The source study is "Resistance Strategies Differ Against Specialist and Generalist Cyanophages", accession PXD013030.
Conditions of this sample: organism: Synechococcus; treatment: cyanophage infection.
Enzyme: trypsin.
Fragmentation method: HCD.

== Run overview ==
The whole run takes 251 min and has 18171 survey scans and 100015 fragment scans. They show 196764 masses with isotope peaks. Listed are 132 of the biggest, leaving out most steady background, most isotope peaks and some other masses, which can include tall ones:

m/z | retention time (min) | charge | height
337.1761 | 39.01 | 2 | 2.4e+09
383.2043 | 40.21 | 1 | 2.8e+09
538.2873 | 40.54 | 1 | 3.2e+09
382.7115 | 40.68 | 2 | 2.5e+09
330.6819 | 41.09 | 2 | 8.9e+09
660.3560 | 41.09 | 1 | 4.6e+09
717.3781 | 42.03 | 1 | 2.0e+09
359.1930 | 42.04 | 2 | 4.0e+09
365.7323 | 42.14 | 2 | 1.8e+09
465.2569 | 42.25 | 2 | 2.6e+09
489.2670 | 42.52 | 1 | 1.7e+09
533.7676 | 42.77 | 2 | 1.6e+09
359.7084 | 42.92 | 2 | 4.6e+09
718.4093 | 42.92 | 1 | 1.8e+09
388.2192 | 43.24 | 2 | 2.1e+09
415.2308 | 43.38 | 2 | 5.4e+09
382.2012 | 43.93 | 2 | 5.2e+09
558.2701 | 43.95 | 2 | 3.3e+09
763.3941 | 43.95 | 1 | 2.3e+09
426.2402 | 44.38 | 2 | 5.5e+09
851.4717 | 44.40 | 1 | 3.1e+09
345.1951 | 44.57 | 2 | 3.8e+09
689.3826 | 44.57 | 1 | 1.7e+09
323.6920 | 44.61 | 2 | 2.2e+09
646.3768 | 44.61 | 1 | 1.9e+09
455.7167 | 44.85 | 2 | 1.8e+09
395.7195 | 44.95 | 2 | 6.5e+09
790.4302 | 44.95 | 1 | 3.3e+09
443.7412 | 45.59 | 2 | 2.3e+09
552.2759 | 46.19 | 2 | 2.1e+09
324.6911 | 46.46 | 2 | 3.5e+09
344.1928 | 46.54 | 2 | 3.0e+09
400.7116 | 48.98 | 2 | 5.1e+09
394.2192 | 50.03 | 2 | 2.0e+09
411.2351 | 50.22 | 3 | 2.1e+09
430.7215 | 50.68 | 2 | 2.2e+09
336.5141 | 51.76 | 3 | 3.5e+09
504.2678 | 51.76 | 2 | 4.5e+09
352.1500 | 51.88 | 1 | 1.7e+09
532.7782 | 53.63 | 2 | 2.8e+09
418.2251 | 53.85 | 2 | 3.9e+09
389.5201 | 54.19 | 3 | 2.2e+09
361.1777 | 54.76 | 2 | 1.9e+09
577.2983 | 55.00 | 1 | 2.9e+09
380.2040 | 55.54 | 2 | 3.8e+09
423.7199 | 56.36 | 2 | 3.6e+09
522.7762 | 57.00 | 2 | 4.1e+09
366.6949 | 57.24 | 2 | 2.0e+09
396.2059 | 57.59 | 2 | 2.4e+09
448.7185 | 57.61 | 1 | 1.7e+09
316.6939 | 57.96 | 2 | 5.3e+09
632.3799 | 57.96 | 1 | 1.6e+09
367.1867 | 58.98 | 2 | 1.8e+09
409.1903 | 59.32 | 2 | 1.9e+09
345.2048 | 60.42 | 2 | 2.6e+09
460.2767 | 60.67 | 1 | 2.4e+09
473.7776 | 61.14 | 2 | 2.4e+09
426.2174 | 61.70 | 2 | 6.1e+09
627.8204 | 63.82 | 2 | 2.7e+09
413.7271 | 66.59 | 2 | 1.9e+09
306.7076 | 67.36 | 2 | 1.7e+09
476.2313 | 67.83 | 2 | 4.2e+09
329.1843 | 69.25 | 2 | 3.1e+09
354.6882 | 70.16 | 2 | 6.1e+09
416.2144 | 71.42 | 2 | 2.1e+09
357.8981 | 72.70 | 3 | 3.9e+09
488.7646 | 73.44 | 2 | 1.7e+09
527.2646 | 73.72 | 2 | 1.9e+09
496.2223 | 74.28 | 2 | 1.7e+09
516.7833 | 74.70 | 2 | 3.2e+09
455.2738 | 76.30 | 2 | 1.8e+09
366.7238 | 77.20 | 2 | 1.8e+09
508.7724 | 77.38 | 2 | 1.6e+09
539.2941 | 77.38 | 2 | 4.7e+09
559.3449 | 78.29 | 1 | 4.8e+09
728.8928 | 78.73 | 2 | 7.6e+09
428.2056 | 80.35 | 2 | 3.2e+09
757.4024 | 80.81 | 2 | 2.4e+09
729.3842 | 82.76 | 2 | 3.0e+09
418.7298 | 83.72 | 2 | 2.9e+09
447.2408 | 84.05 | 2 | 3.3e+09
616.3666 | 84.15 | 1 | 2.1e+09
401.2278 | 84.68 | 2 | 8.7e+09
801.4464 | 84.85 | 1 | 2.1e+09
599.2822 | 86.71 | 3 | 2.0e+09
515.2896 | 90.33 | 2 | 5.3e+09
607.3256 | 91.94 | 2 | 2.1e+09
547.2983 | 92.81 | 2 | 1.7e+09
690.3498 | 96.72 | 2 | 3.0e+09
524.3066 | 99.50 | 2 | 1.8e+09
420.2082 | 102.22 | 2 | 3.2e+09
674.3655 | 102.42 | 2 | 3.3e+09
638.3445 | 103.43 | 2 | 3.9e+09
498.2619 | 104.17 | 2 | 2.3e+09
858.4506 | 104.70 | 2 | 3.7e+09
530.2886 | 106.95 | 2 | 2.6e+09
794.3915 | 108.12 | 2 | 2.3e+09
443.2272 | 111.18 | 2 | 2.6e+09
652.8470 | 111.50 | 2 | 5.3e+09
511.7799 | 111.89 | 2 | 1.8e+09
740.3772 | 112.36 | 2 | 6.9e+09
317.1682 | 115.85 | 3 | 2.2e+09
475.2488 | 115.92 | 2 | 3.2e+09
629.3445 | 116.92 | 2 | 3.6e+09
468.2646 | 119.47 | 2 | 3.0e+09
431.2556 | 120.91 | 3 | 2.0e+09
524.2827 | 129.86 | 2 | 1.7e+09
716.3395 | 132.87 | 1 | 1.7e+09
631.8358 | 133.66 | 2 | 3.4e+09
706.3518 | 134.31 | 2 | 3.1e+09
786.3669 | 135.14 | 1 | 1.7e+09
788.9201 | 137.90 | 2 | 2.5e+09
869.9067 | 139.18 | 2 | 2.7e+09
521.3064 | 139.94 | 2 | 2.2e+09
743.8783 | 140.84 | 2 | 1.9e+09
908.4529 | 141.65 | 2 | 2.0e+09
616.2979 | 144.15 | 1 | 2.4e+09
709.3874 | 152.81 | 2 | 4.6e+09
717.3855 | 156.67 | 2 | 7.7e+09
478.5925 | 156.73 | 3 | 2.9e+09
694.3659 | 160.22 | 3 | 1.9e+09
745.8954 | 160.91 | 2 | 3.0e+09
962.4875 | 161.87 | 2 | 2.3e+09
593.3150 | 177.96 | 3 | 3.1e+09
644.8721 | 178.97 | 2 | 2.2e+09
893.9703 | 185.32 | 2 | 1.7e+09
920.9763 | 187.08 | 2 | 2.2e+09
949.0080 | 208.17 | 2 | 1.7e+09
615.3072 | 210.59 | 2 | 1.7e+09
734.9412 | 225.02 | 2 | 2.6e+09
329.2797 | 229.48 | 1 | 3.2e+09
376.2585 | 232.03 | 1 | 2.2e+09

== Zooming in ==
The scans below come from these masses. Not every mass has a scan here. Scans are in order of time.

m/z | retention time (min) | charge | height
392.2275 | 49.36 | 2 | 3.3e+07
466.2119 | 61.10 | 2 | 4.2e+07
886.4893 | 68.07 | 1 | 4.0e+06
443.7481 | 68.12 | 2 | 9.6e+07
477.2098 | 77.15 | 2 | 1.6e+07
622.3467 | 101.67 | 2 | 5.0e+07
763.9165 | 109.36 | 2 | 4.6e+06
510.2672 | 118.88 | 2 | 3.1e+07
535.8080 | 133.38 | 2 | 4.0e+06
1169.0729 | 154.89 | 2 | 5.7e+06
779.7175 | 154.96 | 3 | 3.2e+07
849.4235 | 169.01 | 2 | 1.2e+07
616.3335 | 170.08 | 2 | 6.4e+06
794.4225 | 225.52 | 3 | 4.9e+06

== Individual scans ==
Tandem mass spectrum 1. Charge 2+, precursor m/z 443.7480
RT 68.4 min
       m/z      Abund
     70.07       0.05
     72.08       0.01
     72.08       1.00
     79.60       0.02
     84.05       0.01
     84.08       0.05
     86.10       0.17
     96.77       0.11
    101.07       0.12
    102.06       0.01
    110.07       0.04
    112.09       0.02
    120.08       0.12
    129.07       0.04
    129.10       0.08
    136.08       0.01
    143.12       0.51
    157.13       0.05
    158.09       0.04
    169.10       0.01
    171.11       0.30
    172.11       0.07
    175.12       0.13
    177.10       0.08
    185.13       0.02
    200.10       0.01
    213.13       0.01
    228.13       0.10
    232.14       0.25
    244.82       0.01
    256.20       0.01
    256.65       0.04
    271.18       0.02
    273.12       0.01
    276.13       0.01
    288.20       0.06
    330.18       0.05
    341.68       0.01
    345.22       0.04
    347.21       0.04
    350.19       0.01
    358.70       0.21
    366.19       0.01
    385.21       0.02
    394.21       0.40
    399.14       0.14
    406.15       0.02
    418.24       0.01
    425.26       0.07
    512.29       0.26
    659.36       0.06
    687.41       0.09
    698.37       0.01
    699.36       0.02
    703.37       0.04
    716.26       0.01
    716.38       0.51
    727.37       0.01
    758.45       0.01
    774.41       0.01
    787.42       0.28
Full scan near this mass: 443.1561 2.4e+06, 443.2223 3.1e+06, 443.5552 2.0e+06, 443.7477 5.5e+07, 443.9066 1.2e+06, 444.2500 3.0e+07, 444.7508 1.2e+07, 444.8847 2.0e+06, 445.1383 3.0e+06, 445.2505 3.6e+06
Matched peaks: 175.12 (y1 +R), 288.20 (y2 +L), 425.26 (y3 +H), 512.29 (y4 +S), 256.65 (y4++), 659.36 (y5 +F), 330.18 (y5++), 716.38 (y6 +G), 358.70 (y6++), 787.42 (y7 +A), 394.21 (y7++), 171.11 (b2 +VA), 228.13 (b3 +G), 158.09 (y1-NH3), 271.18 (y2-NH3), 698.37 (y6-H2O), 699.36 (y6-NH3), 385.21 (y7-H2O++), 143.12 (a2), 101.07 (internal AG-CO), 129.07 (internal AG), 276.13 (internal AGF), 72.08 (immonium V), 86.10 (immonium L/I), 110.07 (immonium H), 112.09 (immonium R-NH3), 120.08 (immonium F)
Match: VAGFSHLR, probability 99%

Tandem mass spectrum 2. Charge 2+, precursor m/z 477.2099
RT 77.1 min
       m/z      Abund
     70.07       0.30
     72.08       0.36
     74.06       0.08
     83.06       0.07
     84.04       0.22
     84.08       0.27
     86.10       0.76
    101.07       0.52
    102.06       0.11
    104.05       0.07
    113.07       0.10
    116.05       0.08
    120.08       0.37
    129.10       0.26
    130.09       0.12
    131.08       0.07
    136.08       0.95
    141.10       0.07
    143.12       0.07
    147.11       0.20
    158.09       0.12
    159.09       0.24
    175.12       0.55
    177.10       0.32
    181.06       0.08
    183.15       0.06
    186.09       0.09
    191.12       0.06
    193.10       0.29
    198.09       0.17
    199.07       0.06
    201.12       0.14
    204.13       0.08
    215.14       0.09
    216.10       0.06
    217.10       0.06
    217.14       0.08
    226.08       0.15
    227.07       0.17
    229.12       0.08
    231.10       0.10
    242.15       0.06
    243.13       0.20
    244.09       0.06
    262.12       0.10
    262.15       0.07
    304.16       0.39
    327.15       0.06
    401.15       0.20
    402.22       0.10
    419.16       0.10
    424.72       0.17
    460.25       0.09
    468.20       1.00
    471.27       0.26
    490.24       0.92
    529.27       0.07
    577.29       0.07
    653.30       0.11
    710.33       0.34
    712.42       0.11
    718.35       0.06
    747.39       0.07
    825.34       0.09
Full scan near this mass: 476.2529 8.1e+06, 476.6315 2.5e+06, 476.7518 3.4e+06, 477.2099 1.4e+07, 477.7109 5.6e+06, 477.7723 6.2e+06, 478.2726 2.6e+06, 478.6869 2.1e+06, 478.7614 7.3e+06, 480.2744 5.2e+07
Matched peaks: 175.12 (y1 +R), 304.16 (y2 +E), 490.24 (y3 +W), 653.30 (y4 +Y), 327.15 (y4++), 710.33 (y5 +G), 825.34 (y6 +D), 244.09 (b2 +QD), 158.09 (y1-NH3), 226.08 (b2-H2O), 227.07 (b2-NH3), 101.07 (a1), 216.10 (a2), 468.20 (precursor-H2O++), 84.04 (immonium E-H2O), 102.06 (immonium E), 136.08 (immonium Y), 159.09 (immonium W)
Match: QDGYWER, probability 99%

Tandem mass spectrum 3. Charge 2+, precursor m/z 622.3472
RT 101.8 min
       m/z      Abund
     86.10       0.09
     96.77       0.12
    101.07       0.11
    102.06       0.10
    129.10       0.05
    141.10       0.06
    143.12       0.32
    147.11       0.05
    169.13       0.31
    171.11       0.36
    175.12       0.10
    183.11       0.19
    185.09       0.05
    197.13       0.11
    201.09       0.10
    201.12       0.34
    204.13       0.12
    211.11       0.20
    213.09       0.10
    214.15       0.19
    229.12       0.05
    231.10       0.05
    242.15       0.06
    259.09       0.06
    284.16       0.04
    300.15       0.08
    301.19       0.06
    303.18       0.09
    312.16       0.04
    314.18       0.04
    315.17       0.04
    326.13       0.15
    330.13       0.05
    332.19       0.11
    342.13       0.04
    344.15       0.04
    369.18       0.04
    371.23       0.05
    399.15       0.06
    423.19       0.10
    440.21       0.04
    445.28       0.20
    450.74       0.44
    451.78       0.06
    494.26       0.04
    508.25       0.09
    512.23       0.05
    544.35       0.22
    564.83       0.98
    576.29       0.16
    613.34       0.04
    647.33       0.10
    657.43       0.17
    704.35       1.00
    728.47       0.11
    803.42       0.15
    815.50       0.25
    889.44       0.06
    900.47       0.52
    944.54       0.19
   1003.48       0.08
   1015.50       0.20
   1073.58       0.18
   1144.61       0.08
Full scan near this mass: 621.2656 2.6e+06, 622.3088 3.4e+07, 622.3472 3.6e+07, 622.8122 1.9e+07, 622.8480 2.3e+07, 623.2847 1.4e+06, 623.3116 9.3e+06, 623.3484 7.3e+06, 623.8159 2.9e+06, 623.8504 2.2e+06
Matched peaks: 147.11 (y1 +K), 204.13 (y2 +G), 332.19 (y3 +Q), 445.28 (y4 +L), 544.35 (y5 +V), 657.43 (y6 +I), 728.47 (y7 +A), 815.50 (y8 +S), 944.54 (y9 +E), 1073.58 (y10 +E), 1144.61 (y11 +A), 171.11 (b2 +VA), 300.15 (b3 +E), 129.10 (y1-H2O), 314.18 (y3-H2O), 315.17 (y3-NH3), 143.12 (a2), 330.13 (internal AEE), 86.10 (immonium L/I), 101.07 (immonium Q), 102.06 (immonium E)
Match: VAEESAIVLQGK, probability 99%

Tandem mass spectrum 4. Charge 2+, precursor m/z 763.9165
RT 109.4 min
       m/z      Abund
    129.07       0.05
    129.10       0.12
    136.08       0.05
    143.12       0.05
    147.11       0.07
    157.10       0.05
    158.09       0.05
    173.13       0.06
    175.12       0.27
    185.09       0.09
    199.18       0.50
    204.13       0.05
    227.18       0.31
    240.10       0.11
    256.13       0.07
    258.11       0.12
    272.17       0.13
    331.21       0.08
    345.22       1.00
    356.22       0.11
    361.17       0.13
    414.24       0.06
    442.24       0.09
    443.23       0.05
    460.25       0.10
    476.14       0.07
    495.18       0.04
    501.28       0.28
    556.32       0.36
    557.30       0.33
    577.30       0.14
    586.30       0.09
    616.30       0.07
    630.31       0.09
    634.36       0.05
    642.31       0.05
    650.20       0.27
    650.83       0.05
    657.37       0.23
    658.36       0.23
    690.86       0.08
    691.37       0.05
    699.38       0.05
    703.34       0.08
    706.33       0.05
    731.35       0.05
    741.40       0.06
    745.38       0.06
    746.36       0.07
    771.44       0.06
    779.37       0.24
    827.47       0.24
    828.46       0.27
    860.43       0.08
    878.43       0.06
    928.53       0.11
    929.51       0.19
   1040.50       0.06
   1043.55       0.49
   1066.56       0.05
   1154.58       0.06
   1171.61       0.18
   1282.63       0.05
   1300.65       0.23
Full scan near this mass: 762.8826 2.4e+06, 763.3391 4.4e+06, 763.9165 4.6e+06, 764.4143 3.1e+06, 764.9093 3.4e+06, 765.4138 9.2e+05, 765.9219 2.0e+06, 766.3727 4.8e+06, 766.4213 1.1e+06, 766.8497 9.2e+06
Matched peaks: 175.12 (y1 +R), 331.21 (y3 +GV), 460.25 (y4 +Q(deam)), 557.30 (y5 +P), 658.36 (y6 +T), 771.44 (y7 +L), 828.46 (y8 +G), 929.51 (y9 +T), 1043.55 (y10 +N), 1171.61 (y11 +Q), 586.30 (y11++), 1300.65 (y12 +E), 650.83 (y12++), 227.18 (b2 +LI), 356.22 (b3 +E), 699.38 (b6 +QNT), 158.09 (y1-NH3), 442.24 (y4-H2O), 443.23 (y4-NH3), 1154.58 (y11-NH3), 577.30 (y11-H2O++), 1282.63 (y12-H2O), 642.31 (y12-NH3++), 199.18 (a2), 129.10 (internal GV-CO), 157.10 (internal GV), 240.10 (internal EQ-H2O), 258.11 (internal EQ)
Match: LIEQNTGLTPQ(deam)GVR, probability 95%

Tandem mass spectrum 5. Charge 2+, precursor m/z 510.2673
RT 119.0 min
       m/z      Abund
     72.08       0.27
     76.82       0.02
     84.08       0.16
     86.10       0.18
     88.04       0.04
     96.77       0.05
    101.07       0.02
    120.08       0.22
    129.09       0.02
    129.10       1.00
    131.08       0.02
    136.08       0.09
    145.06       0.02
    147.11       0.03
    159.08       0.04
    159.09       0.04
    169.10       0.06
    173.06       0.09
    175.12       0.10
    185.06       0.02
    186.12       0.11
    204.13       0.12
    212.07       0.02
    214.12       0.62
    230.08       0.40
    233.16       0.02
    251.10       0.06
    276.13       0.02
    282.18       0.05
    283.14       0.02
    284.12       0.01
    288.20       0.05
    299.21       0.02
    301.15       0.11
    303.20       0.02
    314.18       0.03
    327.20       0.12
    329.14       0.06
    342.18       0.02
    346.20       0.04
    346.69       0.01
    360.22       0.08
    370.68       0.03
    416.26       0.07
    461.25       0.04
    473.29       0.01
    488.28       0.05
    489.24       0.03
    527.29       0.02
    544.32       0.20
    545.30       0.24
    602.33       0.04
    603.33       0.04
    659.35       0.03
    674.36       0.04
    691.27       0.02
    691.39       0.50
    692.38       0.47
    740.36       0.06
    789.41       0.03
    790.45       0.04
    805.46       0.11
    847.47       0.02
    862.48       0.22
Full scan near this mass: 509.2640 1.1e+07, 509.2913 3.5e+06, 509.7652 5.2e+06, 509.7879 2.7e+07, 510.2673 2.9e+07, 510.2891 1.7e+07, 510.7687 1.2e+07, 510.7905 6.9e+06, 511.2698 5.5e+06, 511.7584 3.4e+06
Matched peaks: 175.12 (y1 +R), 288.20 (y2 +L), 416.26 (y3 +Q), 544.32 (y4 +Q), 691.39 (y5 +F), 346.20 (y5++), 790.45 (y6 +V), 847.47 (y7 +G), 173.06 (b2 +DG), 230.08 (b3 +G), 329.14 (b4 +V), 527.29 (y4-NH3), 674.36 (y5-NH3), 212.07 (b3-H2O), 88.04 (a1), 145.06 (a2), 301.15 (a4), 214.12 (internal GGV), 72.08 (immonium V), 86.10 (immonium L/I), 101.07 (immonium Q), 120.08 (immonium F)
Match: DGGVFQQLR, probability 99%

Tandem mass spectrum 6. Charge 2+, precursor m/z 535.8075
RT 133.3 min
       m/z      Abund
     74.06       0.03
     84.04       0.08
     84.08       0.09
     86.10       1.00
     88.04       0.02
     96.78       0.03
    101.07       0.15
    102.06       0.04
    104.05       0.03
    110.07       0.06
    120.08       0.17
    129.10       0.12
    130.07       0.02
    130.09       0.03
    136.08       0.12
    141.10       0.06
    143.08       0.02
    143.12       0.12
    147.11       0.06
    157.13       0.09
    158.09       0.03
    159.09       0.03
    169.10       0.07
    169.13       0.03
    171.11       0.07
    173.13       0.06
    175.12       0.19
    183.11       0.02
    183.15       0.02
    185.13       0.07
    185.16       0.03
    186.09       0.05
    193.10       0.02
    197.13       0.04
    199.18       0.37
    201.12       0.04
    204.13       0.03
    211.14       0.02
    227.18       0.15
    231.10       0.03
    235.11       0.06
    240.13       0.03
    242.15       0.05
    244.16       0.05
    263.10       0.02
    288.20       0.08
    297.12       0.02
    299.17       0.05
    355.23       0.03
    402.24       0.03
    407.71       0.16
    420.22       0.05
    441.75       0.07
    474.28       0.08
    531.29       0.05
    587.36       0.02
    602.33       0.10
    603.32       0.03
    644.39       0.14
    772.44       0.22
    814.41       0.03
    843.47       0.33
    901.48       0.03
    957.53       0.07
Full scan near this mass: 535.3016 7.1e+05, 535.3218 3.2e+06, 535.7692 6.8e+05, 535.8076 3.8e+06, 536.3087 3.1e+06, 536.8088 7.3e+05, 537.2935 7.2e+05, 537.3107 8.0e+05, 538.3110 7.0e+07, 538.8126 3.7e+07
Matched peaks: 175.12 (y1 +R), 288.20 (y2 +I), 474.28 (y3 +W), 644.39 (y5 +GL), 772.44 (y6 +Q), 957.53 (y8 +GQ), 171.11 (b2 +LG), 299.17 (b3 +Q), 158.09 (y1-NH3), 143.12 (a2), 84.04 (immonium Q-NH3), 86.10 (immonium L/I), 101.07 (immonium Q), 159.09 (immonium W)
Match: LGQQGLWIR, probability 99%

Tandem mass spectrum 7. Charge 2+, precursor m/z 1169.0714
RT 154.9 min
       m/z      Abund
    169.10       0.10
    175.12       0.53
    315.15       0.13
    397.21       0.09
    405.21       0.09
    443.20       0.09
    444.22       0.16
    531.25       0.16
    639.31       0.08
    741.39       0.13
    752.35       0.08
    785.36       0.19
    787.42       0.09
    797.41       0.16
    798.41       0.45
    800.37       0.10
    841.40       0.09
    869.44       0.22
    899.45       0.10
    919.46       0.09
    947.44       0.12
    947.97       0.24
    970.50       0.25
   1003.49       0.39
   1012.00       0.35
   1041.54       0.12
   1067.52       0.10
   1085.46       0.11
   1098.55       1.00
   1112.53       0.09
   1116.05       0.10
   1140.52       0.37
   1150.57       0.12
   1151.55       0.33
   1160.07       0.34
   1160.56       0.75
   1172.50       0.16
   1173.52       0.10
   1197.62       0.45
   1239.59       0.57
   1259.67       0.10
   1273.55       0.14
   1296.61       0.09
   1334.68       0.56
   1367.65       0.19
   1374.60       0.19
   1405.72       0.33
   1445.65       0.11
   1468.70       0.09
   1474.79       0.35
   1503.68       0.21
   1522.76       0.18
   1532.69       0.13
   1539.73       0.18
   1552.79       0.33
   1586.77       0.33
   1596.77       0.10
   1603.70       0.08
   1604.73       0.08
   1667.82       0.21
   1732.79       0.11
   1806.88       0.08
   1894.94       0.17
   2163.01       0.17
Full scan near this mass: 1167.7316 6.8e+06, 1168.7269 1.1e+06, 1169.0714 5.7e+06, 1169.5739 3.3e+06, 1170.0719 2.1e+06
Matched peaks: 175.12 (y1 +R), 444.22 (y4 +GPD), 531.25 (y5 +S), 741.39 (y7 +PI), 798.41 (y8 +G), 869.44 (y9 +A), 970.50 (y10 +T), 1041.54 (y11 +A), 1098.55 (y12 +G), 1197.62 (y13 +V), 1334.68 (y14 +H), 1405.72 (y15 +A), 1552.79 (y16 +F), 1667.82 (y17 +D), 919.46 (y19++ +GL), 1894.94 (y20 +G), 947.97 (y20++), 1012.00 (y21++ +Q), 315.15 (b2 +WQ), 443.20 (b3 +Q), 785.36 (b7), 1140.52 (b10 +FAH), 1239.59 (b11 +V), 1296.61 (b12 +G), 1367.65 (b13 +A), 1468.70 (b14 +T), 1539.73 (b15 +A), 1596.77 (b16 +G), 1806.88 (b18 +PI), 2163.01 (b22), 1003.49 (y21-NH3++), 1067.52 (y22-NH3++), 1112.53 (a10), 1160.07 (precursor-H2O++), 1160.56 (precursor-NH3++)
Match: WQQGGLDFAHVGATAGPISGPDR, probability 99%

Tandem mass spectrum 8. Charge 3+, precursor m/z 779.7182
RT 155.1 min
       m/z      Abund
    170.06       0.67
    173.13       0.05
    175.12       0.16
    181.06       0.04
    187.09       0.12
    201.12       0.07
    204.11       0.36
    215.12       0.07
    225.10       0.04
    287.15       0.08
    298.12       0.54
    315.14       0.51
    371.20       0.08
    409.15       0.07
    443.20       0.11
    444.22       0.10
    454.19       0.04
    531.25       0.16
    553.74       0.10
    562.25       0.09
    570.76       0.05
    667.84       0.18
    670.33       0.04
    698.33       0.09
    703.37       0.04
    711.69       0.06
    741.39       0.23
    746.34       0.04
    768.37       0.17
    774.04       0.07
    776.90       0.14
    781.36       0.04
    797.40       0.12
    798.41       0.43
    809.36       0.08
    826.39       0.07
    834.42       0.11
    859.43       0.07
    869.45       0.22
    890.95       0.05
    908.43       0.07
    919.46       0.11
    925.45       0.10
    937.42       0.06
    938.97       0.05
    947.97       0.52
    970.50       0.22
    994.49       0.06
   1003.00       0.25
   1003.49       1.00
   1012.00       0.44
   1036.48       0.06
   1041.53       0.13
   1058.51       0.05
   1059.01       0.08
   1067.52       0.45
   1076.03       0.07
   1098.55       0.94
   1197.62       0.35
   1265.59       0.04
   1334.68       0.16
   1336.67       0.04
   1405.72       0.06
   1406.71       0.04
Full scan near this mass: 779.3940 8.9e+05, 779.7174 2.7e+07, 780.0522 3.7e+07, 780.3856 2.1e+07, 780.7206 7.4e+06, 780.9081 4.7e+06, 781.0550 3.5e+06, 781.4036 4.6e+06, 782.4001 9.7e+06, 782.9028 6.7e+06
The same neutral mass as scan 7, at another charge and at about the same time. The peaks in common include that scan's y11, y12, y13, y14, y15, y19++, y20++ and y21++.
Matched peaks: 175.12 (y1 +R), 444.22 (y4 +GPD), 531.25 (y5 +S), 741.39 (y7 +PI), 371.20 (y7++), 798.41 (y8 +G), 869.45 (y9 +A), 970.50 (y10 +T), 1041.53 (y11 +A), 1098.55 (y12 +G), 1197.62 (y13 +V), 1334.68 (y14 +H), 667.84 (y14++), 1405.72 (y15 +A), 703.37 (y15++), 776.90 (y16++ +F), 834.42 (y17++ +D), 890.95 (y18++ +L), 919.46 (y19++ +G), 947.97 (y20++ +G), 1012.00 (y21++ +Q), 1076.03 (y22++ +Q), 315.14 (b2 +WQ), 443.20 (b3 +Q), 670.33 (b6 +GGL), 570.76 (b10++), 1003.00 (y21-H2O++), 1003.49 (y21-NH3++), 1067.52 (y22-NH3++), 298.12 (b2-NH3), 562.25 (b10-NH3++), 287.15 (a2), 774.04 (precursor-NH3+++), 173.13 (internal IS-CO), 201.12 (internal IS)
Match: WQQGGLDFAHVGATAGPISGPDR, probability 99%

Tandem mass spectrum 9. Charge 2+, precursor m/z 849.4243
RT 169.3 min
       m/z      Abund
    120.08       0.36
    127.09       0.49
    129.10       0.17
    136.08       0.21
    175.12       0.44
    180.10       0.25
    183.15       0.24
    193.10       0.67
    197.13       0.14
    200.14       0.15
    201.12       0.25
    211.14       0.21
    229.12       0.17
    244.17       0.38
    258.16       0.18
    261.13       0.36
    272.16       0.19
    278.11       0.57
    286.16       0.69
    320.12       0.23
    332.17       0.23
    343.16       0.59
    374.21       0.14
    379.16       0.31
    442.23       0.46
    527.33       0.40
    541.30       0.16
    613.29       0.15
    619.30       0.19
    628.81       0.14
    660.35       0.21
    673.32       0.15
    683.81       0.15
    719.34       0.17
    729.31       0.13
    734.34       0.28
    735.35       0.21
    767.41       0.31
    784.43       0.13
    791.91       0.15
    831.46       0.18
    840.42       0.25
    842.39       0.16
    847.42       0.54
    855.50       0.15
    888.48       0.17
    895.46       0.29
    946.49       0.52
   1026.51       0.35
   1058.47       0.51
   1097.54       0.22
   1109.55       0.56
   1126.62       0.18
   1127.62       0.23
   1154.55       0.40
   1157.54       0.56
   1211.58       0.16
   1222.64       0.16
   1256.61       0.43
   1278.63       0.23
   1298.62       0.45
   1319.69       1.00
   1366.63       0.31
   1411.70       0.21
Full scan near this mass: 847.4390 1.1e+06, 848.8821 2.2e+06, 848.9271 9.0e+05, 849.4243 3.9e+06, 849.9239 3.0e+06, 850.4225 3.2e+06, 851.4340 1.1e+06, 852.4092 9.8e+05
Matched peaks: 175.12 (y1 +R), 619.30 (y5), 734.34 (y6 +D), 847.42 (y7 +L), 946.49 (y8 +V), 1109.55 (y9 +Y), 1222.64 (y10 +L), 1319.69 (y11 +P), 660.35 (y11++), 278.11 (b2 +(cam)-YG), 379.16 (b3 +T), 193.10 (a1), 840.42 (precursor-H2O++), 374.21 (internal PLY), 136.08 (immonium Y)
Match: (cam)-YGTPLYVLDEDTVR, probability 70%; something else, probability 30%

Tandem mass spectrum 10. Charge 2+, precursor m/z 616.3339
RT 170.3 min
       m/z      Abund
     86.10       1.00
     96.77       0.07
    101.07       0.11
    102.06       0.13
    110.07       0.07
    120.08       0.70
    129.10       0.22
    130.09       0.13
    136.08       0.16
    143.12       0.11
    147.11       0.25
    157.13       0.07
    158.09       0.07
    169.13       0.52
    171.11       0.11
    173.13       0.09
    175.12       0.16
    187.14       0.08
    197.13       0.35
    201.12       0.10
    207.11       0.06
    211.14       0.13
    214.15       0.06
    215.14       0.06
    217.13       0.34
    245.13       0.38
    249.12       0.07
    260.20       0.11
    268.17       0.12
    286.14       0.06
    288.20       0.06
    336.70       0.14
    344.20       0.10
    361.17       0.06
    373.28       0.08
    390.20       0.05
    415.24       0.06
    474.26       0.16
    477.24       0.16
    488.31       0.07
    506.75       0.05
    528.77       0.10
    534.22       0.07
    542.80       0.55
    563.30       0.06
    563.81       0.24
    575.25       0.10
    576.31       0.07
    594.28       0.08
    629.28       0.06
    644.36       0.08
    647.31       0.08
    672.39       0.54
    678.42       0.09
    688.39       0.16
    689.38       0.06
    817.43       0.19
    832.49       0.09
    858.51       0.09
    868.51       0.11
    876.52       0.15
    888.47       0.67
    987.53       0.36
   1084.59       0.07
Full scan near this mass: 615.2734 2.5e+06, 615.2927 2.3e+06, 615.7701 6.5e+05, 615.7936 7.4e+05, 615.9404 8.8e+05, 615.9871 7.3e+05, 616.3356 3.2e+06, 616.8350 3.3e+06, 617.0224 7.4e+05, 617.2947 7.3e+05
Matched peaks: 147.11 (y1 +K), 260.20 (y2 +L), 373.28 (y3 +L), 488.31 (y4 +D), 688.39 (y6 +AE), 817.43 (y7 +E), 888.47 (y8 +A), 987.53 (y9 +V), 1084.59 (y10 +P), 542.80 (y10++), 245.13 (b2 +FP), 344.20 (b3 +V), 415.24 (b4 +A), 129.10 (y1-H2O), 130.09 (y1-NH3), 217.13 (a2), 143.12 (internal VA-CO), 169.13 (internal PV-CO), 171.11 (internal VA), 197.13 (internal PV), 268.17 (internal PVA), 86.10 (immonium L/I), 102.06 (immonium E), 120.08 (immonium F)
Match: FPVAEAEDLLK, probability 99%

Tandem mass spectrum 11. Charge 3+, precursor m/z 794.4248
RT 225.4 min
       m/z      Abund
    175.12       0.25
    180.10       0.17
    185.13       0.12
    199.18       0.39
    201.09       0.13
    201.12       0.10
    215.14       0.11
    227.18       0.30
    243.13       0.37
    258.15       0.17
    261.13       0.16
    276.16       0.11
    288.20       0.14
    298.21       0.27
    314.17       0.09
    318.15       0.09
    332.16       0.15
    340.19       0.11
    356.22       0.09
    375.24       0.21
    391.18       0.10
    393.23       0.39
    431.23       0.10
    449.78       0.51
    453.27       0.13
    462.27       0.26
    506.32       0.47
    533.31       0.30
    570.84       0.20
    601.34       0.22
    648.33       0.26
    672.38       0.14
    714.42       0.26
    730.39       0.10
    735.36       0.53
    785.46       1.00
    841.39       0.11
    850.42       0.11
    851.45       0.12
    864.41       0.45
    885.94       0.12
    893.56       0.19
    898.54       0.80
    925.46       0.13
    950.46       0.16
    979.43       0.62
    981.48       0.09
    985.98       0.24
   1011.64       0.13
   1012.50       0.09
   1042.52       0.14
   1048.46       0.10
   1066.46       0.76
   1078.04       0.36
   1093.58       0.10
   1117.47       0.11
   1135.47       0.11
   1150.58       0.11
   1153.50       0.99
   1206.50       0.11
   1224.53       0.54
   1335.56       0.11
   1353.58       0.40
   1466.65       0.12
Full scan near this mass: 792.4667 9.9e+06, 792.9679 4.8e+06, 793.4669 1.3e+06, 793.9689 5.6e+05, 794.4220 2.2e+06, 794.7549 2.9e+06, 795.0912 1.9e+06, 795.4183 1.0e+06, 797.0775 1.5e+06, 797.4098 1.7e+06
Matched peaks: 276.16 (y2 +EK), 391.18 (y3 +D), 851.45 (y7), 1093.58 (y9 +LE), 850.42 (y15++), 885.94 (y16++ +A), 950.46 (y17++ +E), 985.98 (y18++ +A), 1042.52 (y19++ +L), 1078.04 (y20++ +A), 227.18 (b2 +LI), 298.21 (b3 +A), 258.15 (y2-H2O), 199.18 (a2)
Match: LIALAEAGSEPTLLESFLIDEK plus a sodium ion in place of a proton (+21.982 Da), site not determined, probability 40%; something else, probability 60%

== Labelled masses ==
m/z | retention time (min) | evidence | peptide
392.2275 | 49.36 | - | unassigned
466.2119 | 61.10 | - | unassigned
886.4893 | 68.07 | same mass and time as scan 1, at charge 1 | VAGFSHLR
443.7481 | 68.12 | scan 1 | VAGFSHLR
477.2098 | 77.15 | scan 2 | QDGYWER
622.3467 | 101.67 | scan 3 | VAEESAIVLQGK
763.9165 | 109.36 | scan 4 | LIEQNTGLTPQ(deam)GVR
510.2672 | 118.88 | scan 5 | DGGVFQQLR
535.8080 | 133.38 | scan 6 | LGQQGLWIR
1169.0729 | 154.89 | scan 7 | WQQGGLDFAHVGATAGPISGPDR
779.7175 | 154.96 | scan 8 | WQQGGLDFAHVGATAGPISGPDR
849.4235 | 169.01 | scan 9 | (cam)-YGTPLYVLDEDTVR (uncertain)
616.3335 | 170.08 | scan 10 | FPVAEAEDLLK
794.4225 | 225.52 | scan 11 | LIALAEAGSEPTLLESFLIDEK and a sodium ion in place of a proton (+21.982 Da), position not fixed by the fragments (only a guess)